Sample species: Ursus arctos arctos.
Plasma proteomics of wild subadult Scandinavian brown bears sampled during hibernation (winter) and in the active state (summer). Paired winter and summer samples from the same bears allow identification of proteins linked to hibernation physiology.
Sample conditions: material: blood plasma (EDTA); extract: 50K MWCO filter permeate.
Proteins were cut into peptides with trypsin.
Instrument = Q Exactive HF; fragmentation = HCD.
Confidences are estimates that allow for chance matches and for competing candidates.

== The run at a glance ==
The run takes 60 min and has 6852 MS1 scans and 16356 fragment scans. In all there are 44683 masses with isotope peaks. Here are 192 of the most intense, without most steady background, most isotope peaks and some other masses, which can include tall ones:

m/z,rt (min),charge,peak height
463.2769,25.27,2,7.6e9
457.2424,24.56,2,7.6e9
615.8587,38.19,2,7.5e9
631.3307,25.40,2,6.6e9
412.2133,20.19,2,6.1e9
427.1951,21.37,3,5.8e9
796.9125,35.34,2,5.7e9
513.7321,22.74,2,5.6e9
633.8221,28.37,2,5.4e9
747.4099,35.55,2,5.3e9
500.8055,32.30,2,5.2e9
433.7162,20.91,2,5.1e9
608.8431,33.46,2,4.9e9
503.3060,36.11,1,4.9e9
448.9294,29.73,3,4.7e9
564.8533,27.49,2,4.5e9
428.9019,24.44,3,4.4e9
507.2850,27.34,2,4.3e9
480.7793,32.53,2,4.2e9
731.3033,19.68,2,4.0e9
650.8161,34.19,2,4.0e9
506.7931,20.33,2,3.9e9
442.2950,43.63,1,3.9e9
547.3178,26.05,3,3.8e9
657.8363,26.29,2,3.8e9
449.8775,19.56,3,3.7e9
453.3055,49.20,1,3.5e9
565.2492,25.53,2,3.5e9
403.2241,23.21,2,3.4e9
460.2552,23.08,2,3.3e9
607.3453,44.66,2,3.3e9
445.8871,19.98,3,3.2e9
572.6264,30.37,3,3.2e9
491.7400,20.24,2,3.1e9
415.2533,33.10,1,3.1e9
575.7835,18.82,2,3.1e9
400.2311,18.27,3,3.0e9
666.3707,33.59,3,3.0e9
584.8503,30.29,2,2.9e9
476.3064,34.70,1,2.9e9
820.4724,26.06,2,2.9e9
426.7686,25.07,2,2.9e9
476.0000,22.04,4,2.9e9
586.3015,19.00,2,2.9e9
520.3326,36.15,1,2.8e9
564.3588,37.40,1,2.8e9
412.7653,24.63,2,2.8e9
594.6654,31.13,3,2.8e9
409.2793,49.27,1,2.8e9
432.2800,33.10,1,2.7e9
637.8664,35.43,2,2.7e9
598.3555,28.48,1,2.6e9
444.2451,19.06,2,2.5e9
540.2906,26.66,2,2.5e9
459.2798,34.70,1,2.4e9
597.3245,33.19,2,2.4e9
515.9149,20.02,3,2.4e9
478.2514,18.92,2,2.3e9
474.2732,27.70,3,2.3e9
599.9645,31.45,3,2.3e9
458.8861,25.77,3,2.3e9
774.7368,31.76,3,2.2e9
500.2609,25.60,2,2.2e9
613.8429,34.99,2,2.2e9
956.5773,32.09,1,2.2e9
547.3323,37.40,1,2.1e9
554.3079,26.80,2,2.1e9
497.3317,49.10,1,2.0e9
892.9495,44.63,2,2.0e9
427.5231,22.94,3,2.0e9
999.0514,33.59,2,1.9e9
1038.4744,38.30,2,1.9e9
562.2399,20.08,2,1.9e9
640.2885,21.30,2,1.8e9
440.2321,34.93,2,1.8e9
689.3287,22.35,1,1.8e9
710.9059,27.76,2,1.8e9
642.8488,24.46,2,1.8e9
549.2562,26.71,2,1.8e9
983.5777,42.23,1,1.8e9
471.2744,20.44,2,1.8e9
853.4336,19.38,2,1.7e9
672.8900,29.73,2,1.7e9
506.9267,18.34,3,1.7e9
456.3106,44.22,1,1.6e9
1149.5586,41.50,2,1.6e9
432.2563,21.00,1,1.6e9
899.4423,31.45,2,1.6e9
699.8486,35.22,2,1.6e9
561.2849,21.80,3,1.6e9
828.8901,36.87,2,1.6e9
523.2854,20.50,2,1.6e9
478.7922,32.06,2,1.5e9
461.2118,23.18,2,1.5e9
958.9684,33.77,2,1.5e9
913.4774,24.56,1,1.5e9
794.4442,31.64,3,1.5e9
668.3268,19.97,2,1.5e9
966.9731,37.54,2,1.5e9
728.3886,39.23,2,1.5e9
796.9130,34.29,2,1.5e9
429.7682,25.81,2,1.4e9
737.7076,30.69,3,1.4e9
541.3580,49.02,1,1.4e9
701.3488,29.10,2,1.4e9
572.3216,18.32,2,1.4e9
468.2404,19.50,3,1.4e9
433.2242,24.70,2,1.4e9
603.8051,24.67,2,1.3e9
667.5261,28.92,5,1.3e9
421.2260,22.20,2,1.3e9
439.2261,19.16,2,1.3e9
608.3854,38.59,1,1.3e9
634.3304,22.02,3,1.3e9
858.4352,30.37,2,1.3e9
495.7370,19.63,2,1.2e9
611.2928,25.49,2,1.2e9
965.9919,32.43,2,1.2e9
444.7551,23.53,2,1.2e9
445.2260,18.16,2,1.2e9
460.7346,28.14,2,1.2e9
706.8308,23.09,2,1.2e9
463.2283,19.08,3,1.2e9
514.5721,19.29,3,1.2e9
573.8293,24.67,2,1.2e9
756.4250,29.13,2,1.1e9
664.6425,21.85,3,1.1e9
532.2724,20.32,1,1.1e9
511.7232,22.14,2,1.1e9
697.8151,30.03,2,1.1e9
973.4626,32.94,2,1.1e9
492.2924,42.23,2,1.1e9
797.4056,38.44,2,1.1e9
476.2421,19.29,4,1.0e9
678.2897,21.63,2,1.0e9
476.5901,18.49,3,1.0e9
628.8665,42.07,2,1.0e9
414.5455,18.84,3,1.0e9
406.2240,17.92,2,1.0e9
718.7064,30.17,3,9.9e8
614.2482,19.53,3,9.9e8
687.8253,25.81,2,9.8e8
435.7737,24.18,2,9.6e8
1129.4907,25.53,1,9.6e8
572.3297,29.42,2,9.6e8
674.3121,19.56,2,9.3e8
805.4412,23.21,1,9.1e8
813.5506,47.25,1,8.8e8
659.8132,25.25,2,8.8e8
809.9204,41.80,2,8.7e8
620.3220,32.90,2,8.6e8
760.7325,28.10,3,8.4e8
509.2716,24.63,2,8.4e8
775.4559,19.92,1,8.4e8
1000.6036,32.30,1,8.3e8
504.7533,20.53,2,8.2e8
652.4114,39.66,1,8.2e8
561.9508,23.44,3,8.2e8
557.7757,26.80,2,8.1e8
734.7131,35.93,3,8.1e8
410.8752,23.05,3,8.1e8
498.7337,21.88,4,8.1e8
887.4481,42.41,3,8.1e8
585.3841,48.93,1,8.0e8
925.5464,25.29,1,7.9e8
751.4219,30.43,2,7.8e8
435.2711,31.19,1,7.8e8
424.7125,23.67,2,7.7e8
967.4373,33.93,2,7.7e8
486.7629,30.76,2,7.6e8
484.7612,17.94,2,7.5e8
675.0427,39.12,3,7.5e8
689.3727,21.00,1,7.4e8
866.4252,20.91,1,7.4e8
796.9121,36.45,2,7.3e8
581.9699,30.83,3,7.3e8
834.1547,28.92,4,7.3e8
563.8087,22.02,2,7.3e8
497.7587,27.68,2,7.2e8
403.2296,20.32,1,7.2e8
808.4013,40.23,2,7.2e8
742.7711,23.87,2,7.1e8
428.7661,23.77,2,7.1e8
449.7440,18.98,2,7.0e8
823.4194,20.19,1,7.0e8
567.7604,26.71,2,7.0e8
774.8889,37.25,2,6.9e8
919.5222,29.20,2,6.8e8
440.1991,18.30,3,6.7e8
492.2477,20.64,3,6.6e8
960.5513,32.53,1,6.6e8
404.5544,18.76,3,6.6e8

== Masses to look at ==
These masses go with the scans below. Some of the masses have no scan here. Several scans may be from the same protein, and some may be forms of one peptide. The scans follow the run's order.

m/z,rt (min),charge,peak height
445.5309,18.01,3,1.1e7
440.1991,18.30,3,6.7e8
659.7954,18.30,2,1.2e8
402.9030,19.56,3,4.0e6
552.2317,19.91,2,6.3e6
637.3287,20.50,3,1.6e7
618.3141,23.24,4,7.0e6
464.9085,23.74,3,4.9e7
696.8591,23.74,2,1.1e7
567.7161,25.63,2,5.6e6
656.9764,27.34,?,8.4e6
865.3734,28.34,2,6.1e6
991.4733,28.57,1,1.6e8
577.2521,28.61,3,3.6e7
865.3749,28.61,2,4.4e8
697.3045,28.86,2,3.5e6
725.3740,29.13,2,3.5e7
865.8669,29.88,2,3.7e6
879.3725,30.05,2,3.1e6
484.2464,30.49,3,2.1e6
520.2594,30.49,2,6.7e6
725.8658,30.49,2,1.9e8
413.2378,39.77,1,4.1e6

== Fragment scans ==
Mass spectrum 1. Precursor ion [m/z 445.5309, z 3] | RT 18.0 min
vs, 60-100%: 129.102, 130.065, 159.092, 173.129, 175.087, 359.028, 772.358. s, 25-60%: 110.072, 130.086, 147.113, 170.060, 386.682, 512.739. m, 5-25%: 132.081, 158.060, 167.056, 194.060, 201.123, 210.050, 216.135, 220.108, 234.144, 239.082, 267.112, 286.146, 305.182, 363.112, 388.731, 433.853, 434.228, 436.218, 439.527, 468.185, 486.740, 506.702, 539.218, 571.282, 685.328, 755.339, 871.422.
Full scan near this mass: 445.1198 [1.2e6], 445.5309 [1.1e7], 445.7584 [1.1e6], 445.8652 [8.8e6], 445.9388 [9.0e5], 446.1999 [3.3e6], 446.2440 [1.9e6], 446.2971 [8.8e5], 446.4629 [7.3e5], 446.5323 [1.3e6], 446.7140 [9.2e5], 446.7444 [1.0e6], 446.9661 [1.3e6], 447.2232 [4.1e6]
Putative peptide: W[+15.9949]C[+57.0215]TVSNHEASK - 90%
From: Serotransferrin (TF, A0A452RUE7, Ursus americanus)
Peak identities: y1 (147.113); y2 (234.144); y3 (305.182); y4 (434.228); y5 (571.282); y5 2+ (286.146); y6 (685.328); y7 (772.358); y7 2+ (386.682); y8 (871.422); y8 2+ (436.218); y9 2+ (486.740); b2 (363.112); y1-H2O (129.102); y1-NH3 (130.086); y2-H2O (216.135); y7-NH3 (755.339); b8-H2O 2+ (506.702); a1 (175.087); parent-H2O 3+ (439.527); internal-TV-CO (173.129); internal-TV (201.123); internal-SNHE (468.185); immonium H (110.072); immonium W (159.092)

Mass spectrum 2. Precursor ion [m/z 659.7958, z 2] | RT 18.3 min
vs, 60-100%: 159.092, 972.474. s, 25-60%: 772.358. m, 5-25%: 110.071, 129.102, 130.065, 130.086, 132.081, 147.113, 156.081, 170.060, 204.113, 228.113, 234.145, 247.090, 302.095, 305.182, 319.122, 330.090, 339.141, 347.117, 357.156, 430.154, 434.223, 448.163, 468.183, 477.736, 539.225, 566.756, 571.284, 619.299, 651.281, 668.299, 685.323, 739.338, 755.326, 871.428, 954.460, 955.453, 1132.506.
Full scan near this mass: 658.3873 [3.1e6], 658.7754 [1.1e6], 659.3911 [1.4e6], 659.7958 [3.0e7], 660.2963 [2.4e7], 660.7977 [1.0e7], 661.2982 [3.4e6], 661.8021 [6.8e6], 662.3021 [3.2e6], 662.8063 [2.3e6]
Relative to scan 1, this peptide measures about 15.99 Da lighter. Recurring here: that scan's y1, y2, y3, y4, y5, y6, y7 and y8. Moved by the same mass: that scan's b2 to 347.117.
Putative peptide: WC[+57.0215]TVSNHEASK - 99%
From: Serotransferrin (TF, A0A452RUE7, Ursus americanus)
Peak identities: y1 (147.113); y2 (234.145); y3 (305.182); y4 (434.223); y5 (571.284); y6 (685.323); y7 (772.358); y8 (871.428); y9 (972.474); y10 (1132.506); y10 2+ (566.756); b2 (347.117); b3 (448.163); y1-H2O (129.102); y1-NH3 (130.086); y6-NH3 (668.299); y7-NH3 (755.326); y9-H2O (954.460); y9-NH3 (955.453); y9-H2O 2+ (477.736); b3-H2O (430.154); a2 (319.122); parent-NH3 2+ (651.281); internal-SNH (339.141); internal-SNHE (468.183); immonium H (110.071); immonium W (159.092)

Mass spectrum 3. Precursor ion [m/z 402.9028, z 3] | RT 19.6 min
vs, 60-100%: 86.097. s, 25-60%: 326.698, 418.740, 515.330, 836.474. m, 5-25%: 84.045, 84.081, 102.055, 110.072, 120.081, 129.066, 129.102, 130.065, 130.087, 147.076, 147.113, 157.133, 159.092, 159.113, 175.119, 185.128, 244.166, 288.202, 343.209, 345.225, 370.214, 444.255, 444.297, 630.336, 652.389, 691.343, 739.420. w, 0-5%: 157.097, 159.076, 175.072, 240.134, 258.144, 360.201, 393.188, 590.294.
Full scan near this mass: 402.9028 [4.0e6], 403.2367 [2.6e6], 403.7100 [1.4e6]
Putative peptide: LASVPSHAVVAR - 99%
From: Serotransferrin (TF, A0A452RUE7, Ursus americanus)
Peak identities: y1 (175.119); y3 (345.225); y4 (444.297); y5 (515.330); y6 (652.389); y6 2+ (326.698); y7 (739.420); y7 2+ (370.214); y8 (836.474); y8 2+ (418.740); b2 (185.128); a2 (157.133); a3 (244.166); internal-AS (159.076); internal-ASV-H2O (240.134); internal-ASV (258.144); internal-PSHA (393.188); immonium L/I (86.097); immonium H (110.072)

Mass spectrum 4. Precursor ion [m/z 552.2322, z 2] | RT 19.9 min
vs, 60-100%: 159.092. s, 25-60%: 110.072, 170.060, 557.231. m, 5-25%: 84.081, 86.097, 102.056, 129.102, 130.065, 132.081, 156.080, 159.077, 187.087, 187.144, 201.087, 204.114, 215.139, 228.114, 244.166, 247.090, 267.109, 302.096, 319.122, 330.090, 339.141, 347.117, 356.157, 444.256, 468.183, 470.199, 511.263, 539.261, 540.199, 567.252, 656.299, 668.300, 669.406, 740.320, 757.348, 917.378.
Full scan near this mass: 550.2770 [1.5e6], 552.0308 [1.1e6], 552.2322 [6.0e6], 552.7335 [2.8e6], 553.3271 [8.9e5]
Relative to scan 2, the neutral mass is about 215.13 Da lighter. The peaks in common include scan 2's b2. Shifted by that mass: scan 2's y5 to 356.157 (y3 here), y6 to 470.199 (y4 here), y7 to 557.231 (y5 here), y8 to 656.299 (y6 here), y9 to 757.348 (y7 here).
Putative peptide: WC[+57.0215]TVSNHEA - 99%
From: Serotransferrin (TF, A0A452RUE7, Ursus americanus)
Peak identities: y3 (356.157); y4 (470.199); y5 (557.231); y6 (656.299); y7 (757.348); y8 (917.378); b2 (347.117); y2-H2O (201.087); y5-NH3 (540.199); y7-NH3 (740.320); a2 (319.122); internal-HE (267.109); internal-SNH (339.141); internal-SNHE (468.183); immonium E (102.056); immonium H (110.072); immonium W (159.092)

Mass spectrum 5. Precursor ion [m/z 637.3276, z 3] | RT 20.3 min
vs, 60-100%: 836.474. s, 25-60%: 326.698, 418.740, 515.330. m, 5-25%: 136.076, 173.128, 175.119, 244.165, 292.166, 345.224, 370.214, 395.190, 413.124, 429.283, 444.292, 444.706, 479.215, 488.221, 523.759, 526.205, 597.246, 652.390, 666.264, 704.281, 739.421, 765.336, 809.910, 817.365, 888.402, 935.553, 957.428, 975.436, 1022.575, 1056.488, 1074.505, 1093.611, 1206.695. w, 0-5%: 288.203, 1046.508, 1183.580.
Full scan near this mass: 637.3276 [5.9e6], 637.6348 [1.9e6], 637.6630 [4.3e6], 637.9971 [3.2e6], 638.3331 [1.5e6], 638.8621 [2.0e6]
Against scan 3, this peptide measures about 703.27 Da heavier. Shared peaks include scan 3's y4, y5, y6, y6 2+, y7, y7 2+, y8 and y8 2+. Shifted by that mass: that scan's b2 to 888.402 (b7 here).
Putative peptide: YKDC[+57.0215]HLASVPSHAVVAR - 99%
From: Serotransferrin (TF, A0A452RUE7, Ursus americanus)
Peak identities: y1 (175.119); y3 (345.224); y4 (444.292); y5 (515.330); y6 (652.390); y6 2+ (326.698); y7 (739.421); y7 2+ (370.214); y8 (836.474); y8 2+ (418.740); y10 (1022.575); y11 (1093.611); y12 (1206.695); y15 2+ (809.910); b2 (292.166); b5 (704.281); b6 (817.365); b7 (888.402); b7 2+ (444.706); b8 (975.436); b8 2+ (488.221); b9 (1074.505); b8-H2O (957.428); b8-H2O 2+ (479.215); b9-H2O (1056.488); a9 (1046.508); internal-DC[+57.0215]H (413.124); internal-DC[+57.0215]HL (526.205); immonium Y (136.076)

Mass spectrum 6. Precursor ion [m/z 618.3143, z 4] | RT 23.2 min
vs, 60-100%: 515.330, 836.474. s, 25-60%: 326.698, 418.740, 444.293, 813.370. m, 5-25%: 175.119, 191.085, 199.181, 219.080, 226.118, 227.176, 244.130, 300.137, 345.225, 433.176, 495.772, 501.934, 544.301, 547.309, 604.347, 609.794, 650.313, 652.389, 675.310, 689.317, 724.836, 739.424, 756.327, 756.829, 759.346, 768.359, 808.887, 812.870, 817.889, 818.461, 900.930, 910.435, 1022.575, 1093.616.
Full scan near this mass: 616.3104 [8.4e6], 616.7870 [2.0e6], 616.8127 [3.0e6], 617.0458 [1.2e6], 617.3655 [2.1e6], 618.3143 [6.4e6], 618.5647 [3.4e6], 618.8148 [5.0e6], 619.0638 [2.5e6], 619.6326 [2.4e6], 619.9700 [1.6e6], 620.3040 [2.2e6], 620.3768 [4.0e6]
Compared with scan 5, the neutral mass is about 560.27 Da heavier. Recurring here: that scan's y5, y6, y6 2+, y7, y8, y8 2+, y10 and y11. Moved by the same mass, divided by the ion's charge: that scan's b7 2+ to 724.836 (b12 2+ here), b8 2+ to 768.359 (b13 2+ here).
Putative peptide: MSVDKYKDC[+57.0215]HLASVPSHAVVAR - 99%
From: Serotransferrin (TF, A0A452RUE7, Ursus americanus)
Peak identities: y1 (175.119); y3 (345.225); y4 (444.293); y5 (515.330); y6 (652.389); y6 2+ (326.698); y7 (739.424); y8 (836.474); y8 2+ (418.740); y10 (1022.575); y11 (1093.616); y11 2+ (547.309); y14 3+ (501.934); b2 (219.080); b4 (433.176); b11 2+ (689.317); b12 2+ (724.836); b13 2+ (768.359); b14 2+ (817.889); y8-H2O (818.461); b3-H2O (300.137); b13-H2O 2+ (759.346); b14-H2O 2+ (808.887); b16-H2O 2+ (900.930); a2 (191.085); internal-DK (244.130)

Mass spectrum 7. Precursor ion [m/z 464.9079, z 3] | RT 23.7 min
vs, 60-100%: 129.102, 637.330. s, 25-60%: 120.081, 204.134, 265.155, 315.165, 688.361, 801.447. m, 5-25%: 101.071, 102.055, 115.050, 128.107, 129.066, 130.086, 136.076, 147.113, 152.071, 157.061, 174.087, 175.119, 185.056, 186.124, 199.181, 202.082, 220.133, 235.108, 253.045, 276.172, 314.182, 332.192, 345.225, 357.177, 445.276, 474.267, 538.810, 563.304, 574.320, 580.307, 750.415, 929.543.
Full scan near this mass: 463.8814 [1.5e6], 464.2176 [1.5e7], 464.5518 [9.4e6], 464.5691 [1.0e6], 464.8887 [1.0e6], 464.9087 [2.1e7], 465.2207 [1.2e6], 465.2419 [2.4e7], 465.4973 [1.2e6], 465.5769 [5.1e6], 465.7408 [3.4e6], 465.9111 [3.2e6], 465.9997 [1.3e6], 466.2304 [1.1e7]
Putative peptide: NSDFKLNELQGK - 99%
From: Serotransferrin (TF, A0A452RUE7, Ursus americanus)
Peak identities: y1 (147.113); y2 (204.134); y3 (332.192); y4 (445.276); y5 (574.320); y6 (688.361); y7 (801.447); y8 (929.543); y9 2+ (538.810); b2 (202.082); y1-H2O (129.102); y1-NH3 (130.086); y2-H2O (186.124); y3-H2O (314.182); y3-NH3 (315.165); b2-NH3 (185.056); a2 (174.087); internal-FK (276.172); internal-LNE (357.177); immonium Q (101.071); immonium E (102.055); immonium F (120.081)

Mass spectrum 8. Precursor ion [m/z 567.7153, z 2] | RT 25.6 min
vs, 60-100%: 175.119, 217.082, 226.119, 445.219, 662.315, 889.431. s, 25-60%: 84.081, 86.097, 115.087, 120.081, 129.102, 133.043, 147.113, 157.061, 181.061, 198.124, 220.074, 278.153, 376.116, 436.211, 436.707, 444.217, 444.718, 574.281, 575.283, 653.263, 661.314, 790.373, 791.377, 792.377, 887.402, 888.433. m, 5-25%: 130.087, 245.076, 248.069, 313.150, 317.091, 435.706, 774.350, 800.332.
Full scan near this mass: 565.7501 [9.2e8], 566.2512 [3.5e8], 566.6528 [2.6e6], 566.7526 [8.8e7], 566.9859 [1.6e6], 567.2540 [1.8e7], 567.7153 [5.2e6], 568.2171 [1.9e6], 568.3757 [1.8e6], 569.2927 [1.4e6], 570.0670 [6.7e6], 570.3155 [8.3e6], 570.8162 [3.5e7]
Putative peptide: C[+57.0215]SSFMEN[+0.9840]MK - 95%
From: Serotransferrin (TF, A0A452RUE7, Ursus americanus)
Peak identities: y1 (147.113); y2 (278.153); y5 (653.263); y6 (800.332); b2 (248.069); y1-H2O (129.102); y1-NH3 (130.087); b3-H2O (317.091); a1 (133.043); a2 (220.074); internal-MEN[+0.9840] (376.116); immonium K-NH3 (84.081); immonium F (120.081)

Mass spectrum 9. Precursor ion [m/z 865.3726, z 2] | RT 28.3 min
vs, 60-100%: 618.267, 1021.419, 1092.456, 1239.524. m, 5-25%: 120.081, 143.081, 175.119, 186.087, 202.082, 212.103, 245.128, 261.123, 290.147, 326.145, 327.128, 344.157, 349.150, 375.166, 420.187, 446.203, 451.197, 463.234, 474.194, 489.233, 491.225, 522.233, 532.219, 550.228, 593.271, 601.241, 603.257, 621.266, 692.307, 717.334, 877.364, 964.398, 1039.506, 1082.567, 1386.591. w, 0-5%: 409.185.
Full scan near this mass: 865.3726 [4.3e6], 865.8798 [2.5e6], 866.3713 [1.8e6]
Putative peptide: AASNFFAGSC[+57.0215]VPC[+57.0215]ADR - 99%
From: Serotransferrin (TF, A0A452RUE7, Ursus americanus)
Peak identities: y1 (175.119); y2 (290.147); y5 (618.267); y6 (717.334); y7 (877.364); y8 (964.398); y9 (1021.419); y10 (1092.456); y11 (1239.524); y12 (1386.591); b2 (143.081); b4 (344.157); b5 (491.225); y5-NH3 (601.241); b3-H2O (212.103); b4-H2O (326.145); b4-NH3 (327.128); b5-NH3 (474.194); b6-NH3 (621.266); b7-NH3 (692.307); internal-SN (202.082); internal-SNF (349.150); internal-NFF (409.185); internal-ASNF (420.187); immonium F (120.081)

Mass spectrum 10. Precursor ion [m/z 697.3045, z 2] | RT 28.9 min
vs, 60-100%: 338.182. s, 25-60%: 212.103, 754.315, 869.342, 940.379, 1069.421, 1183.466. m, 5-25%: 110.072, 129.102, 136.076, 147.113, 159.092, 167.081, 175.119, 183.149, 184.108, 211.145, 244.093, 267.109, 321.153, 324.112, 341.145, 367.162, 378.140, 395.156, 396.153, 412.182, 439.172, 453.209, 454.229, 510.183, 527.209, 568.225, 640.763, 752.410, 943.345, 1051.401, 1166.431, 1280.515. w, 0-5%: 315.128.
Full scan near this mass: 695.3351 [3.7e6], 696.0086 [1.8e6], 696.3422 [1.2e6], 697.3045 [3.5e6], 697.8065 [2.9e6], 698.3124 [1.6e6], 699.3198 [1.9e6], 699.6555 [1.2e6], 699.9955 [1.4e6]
Putative peptide: LPNEADWDDYR - 99%
From: Serotransferrin (TF, A0A452RUE7, Ursus americanus)
Peak identities: y1 (175.119); y2 (338.182); y3 (453.209); y5 (754.315); y6 (869.342); y7 (940.379); y8 (1069.421); y9 (1183.466); y10 (1280.515); y10 2+ (640.763); b2 (211.145); b4 (454.229); y2-NH3 (321.153); y9-NH3 (1166.431); a2 (183.149); internal-PN-CO (184.108); internal-PN (212.103); internal-NE (244.093); internal-NEA (315.128); internal-PNE (341.145); internal-PNEA (412.182); internal-PNEAD (527.209); immonium Y (136.076); immonium W (159.092)

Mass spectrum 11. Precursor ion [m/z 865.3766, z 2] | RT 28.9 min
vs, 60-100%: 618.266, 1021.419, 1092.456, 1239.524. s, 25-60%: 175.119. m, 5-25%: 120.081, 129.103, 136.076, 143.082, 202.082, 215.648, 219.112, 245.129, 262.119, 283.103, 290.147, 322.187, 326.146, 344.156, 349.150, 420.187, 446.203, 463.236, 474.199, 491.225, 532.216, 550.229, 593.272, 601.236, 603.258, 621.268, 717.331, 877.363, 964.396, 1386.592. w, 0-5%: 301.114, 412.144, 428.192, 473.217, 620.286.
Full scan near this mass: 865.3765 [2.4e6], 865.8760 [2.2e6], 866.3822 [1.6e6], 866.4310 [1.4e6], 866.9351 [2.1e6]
Same precursor as scan 9. Recurring here: scan 9's y5, y6, y7, y8, y9, y10, y11 and y12.
Putative peptide: AASNFFAGSC[+57.0215]VPC[+57.0215]ADR - 99%
From: Serotransferrin (TF, A0A452RUE7, Ursus americanus)
Peak identities: y1 (175.119); y2 (290.147); y5 (618.266); y6 (717.331); y7 (877.363); y8 (964.396); y9 (1021.419); y10 (1092.456); y11 (1239.524); y12 (1386.592); b2 (143.082); b4 (344.156); b5 (491.225); y5-NH3 (601.236); b4-H2O (326.146); b5-H2O (473.217); b5-NH3 (474.199); b6-H2O (620.286); b6-NH3 (621.268); internal-SN (202.082); internal-FA (219.112); internal-NF (262.119); internal-SNF (349.150); internal-ASNF (420.187); immonium F (120.081)

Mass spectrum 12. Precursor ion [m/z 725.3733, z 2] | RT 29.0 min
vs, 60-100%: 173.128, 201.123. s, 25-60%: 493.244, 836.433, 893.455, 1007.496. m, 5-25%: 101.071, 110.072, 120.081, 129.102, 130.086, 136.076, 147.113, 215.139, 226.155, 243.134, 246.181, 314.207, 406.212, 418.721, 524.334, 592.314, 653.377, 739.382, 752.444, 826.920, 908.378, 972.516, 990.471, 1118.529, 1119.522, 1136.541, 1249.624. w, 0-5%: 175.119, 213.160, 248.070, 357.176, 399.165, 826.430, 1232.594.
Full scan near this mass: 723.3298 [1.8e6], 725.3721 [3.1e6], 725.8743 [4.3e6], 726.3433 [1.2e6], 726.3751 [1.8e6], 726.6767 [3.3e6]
Putative peptide: TVLENGPFVSC[+57.0215]VK - 99%
From: Serotransferrin (TF, A0A452RUE7, Ursus americanus)
Peak identities: y1 (147.113); y2 (246.181); y3 (406.212); y4 (493.244); y5 (592.314); y6 (739.382); y7 (836.433); y7 2+ (418.721); y8 (893.455); y9 (1007.496); y10 (1136.541); y11 (1249.624); b2 (201.123); b3 (314.207); y1-H2O (129.102); y1-NH3 (130.086); y9-NH3 (990.471); y10-H2O (1118.529); y10-NH3 (1119.522); y11-NH3 (1232.594); a2 (173.128); internal-VL (213.160); internal-LE-CO (215.139); internal-LE (243.134); internal-SC[+57.0215] (248.070); internal-LEN (357.176); immonium F (120.081)

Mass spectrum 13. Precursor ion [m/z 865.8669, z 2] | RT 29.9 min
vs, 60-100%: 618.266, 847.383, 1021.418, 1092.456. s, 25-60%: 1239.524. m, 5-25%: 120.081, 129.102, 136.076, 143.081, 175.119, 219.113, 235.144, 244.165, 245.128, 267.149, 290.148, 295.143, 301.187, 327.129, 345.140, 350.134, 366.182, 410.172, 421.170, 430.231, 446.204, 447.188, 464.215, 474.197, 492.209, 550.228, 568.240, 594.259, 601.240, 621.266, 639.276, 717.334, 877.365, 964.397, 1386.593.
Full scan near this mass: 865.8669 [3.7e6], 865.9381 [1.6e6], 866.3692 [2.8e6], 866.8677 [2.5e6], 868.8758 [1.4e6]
Compared with scan 11, the neutral mass is about 0.98 Da heavier. Recurring here: that scan's y5, y6, y7, y8, y9, y10, y11 and y12. Shifted by that mass: scan 11's b4 to 345.140, b5 to 492.209.
Putative peptide: AASN[+0.9840]FFAGSC[+57.0215]VPC[+57.0215]ADR - 95%
From: Serotransferrin (TF, A0A452RUE7, Ursus americanus)
Peak identities: y1 (175.119); y2 (290.148); y5 (618.266); y6 (717.334); y7 (877.365); y8 (964.397); y9 (1021.418); y10 (1092.456); y11 (1239.524); y12 (1386.593); b2 (143.081); b4 (345.140); b5 (492.209); b6 (639.276); y5-NH3 (601.240); b4-H2O (327.129); b5-H2O (474.197); b6-H2O (621.266); a5 (464.215); internal-FA (219.113); internal-FF-CO (267.149); internal-FF (295.143); internal-SN[+0.9840]F (350.134); internal-FFA (366.182); internal-N[+0.9840]FF (410.172); internal-ASN[+0.9840]F (421.170); immonium F (120.081)

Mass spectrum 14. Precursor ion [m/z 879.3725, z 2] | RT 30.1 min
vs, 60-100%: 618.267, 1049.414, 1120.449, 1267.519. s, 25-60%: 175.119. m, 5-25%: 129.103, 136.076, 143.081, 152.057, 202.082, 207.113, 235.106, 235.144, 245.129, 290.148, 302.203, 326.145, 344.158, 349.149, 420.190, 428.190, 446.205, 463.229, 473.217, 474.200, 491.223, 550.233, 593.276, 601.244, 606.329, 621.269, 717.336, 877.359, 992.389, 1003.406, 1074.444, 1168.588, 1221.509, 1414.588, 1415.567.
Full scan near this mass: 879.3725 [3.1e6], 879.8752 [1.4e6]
Relative to scan 11, the neutral mass is about 27.99 Da heavier. The peaks in common include scan 11's b2, b4, b5, y1, y2, y5, y6 and y7. Shifted by that mass: that scan's y8 to 992.389, y9 to 1049.414, y10 to 1120.449, y11 to 1267.519, y12 to 1414.588.
Putative peptide: AASNFFAGS[+27.9949]C[+57.0215]VPC[+57.0215]ADR - 90%
From: Serotransferrin (TF, A0A452RUE7, Ursus americanus)
Peak identities: y1 (175.119); y2 (290.148); y5 (618.267); y6 (717.336); y7 (877.359); y8 (992.389); y9 (1049.414); y10 (1120.449); y11 (1267.519); y12 (1414.588); b2 (143.081); b4 (344.158); b5 (491.223); y5-NH3 (601.244); b4-H2O (326.145); b5-H2O (473.217); b5-NH3 (474.200); b6-NH3 (621.269); a5 (463.229); internal-SN (202.082); internal-SNF (349.149); internal-ASNF (420.190)

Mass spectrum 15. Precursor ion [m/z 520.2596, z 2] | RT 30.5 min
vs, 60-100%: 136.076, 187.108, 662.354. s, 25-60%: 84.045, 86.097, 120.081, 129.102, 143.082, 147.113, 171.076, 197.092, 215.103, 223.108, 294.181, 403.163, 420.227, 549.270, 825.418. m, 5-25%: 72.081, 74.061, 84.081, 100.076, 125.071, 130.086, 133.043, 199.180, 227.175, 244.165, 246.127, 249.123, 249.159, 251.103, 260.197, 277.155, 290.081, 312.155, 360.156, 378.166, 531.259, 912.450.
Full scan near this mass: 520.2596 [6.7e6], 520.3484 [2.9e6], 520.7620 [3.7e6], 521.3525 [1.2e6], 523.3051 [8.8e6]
Putative peptide: [+26.0157]-TSYLEC[+57.0215]IK - 85%
From: Serotransferrin (TF, A0A452RUE7, Ursus americanus)
Peak identities: y1 (147.113); y2 (260.197); y3 (420.227); y4 (549.270); y5 (662.354); y6 (825.418); y7 (912.450); b2 (215.103); b3 (378.166); y1-H2O (129.102); y1-NH3 (130.086); y4-H2O (531.259); b2-H2O (197.092); b3-H2O (360.156); a1 (100.076); a2 (187.108); internal-SY-CO (223.108); internal-YL-CO (249.159); internal-SY (251.103); internal-YL (277.155); internal-EC[+57.0215] (290.081); internal-LEC[+57.0215] (403.163); immonium T (74.061); immonium E-H2O (84.045); immonium K-NH3 (84.081); immonium L/I (86.097); immonium C(cam) (133.043); immonium Y (136.076)

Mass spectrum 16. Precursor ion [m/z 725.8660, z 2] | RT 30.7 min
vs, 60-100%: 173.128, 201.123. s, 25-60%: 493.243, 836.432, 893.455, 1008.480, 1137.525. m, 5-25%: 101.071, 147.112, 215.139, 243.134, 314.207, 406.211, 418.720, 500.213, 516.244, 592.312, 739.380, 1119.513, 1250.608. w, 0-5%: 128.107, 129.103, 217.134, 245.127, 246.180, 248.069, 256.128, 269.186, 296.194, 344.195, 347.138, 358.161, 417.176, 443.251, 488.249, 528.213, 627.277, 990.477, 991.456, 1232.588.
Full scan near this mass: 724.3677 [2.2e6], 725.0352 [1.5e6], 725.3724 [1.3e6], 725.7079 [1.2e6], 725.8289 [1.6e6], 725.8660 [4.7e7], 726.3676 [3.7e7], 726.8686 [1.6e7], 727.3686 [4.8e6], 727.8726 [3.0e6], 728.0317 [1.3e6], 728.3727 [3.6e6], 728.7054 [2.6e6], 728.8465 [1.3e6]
Against scan 12, the neutral mass is about 0.99 Da heavier. Recurring here: scan 12's y2, y3, y4, y5, y6, y7, y7 2+ and y8. Moved by the same mass: that scan's y9 to 1008.480, y10 to 1137.525, y11 to 1250.608.
Putative peptide: TVLEN[+0.9840]GPFVSC[+57.0215]VK - 99%
From: Serotransferrin (TF, A0A452RUE7, Ursus americanus)
Peak identities: y1 (147.112); y2 (246.180); y3 (406.211); y4 (493.243); y5 (592.312); y6 (739.380); y7 (836.432); y7 2+ (418.720); y8 (893.455); y9 (1008.480); y10 (1137.525); y11 (1250.608); b2 (201.123); b3 (314.207); b4 (443.251); y1-H2O (129.103); y9-H2O (990.477); y9-NH3 (991.456); y10-H2O (1119.513); y11-H2O (1232.588); b3-H2O (296.194); a2 (173.128); internal-LE-CO (215.139); internal-PF-CO (217.134); internal-LE (243.134); internal-PF (245.127); internal-SC[+57.0215] (248.069); internal-PFV (344.195); internal-VSC[+57.0215] (347.138); internal-LEN[+0.9840] (358.161); internal-N[+0.9840]GPF (417.176)

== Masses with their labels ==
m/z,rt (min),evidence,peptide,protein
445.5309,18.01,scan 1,W[+15.9949]C[+57.0215]TVSNHEASK,Serotransferrin (A0A452RUE7)
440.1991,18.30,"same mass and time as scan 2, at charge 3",WC[+57.0215]TVSNHEASK,Serotransferrin (A0A452RUE7)
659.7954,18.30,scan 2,WC[+57.0215]TVSNHEASK,Serotransferrin (A0A452RUE7)
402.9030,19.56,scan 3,LASVPSHAVVAR,Serotransferrin (A0A452RUE7)
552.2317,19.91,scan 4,WC[+57.0215]TVSNHEA,Serotransferrin (A0A452RUE7)
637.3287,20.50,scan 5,YKDC[+57.0215]HLASVPSHAVVAR,Serotransferrin (A0A452RUE7)
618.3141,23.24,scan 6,MSVDKYKDC[+57.0215]HLASVPSHAVVAR,Serotransferrin (A0A452RUE7)
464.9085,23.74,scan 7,NSDFKLNELQGK,Serotransferrin (A0A452RUE7)
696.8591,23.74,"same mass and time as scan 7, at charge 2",NSDFKLNELQGK,Serotransferrin (A0A452RUE7)
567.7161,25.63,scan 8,C[+57.0215]SSFMEN[+0.9840]MK,Serotransferrin (A0A452RUE7)
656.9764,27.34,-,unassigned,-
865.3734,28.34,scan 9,AASNFFAGSC[+57.0215]VPC[+57.0215]ADR,Serotransferrin (A0A452RUE7)
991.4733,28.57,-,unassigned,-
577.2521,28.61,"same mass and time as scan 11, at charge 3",AASNFFAGSC[+57.0215]VPC[+57.0215]ADR,Serotransferrin (A0A452RUE7)
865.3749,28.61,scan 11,AASNFFAGSC[+57.0215]VPC[+57.0215]ADR,Serotransferrin (A0A452RUE7)
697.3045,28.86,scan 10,LPNEADWDDYR,Serotransferrin (A0A452RUE7)
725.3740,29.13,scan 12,TVLENGPFVSC[+57.0215]VK,Serotransferrin (A0A452RUE7)
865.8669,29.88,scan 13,AASN[+0.9840]FFAGSC[+57.0215]VPC[+57.0215]ADR,Serotransferrin (A0A452RUE7)
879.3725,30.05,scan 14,AASNFFAGS[+27.9949]C[+57.0215]VPC[+57.0215]ADR,Serotransferrin (A0A452RUE7)
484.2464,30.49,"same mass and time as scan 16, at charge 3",TVLEN[+0.9840]GPFVSC[+57.0215]VK,Serotransferrin (A0A452RUE7)
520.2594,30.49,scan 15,[+26.0157]-TSYLEC[+57.0215]IK,Serotransferrin (A0A452RUE7)
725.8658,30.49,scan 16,TVLEN[+0.9840]GPFVSC[+57.0215]VK,Serotransferrin (A0A452RUE7)
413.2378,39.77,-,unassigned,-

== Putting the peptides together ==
- Scans 1, 2, 3, 4, 5, 6, 7, 8, 9, 10, 11, 12, 13, 14, 15 and 16: 11 peptides of Serotransferrin (TF, A0A452RUE7, Ursus americanus). These scans cover residues 28-60, 62-69, 123-134, 168-183, 238-248 and 258-279 of its 709 residues.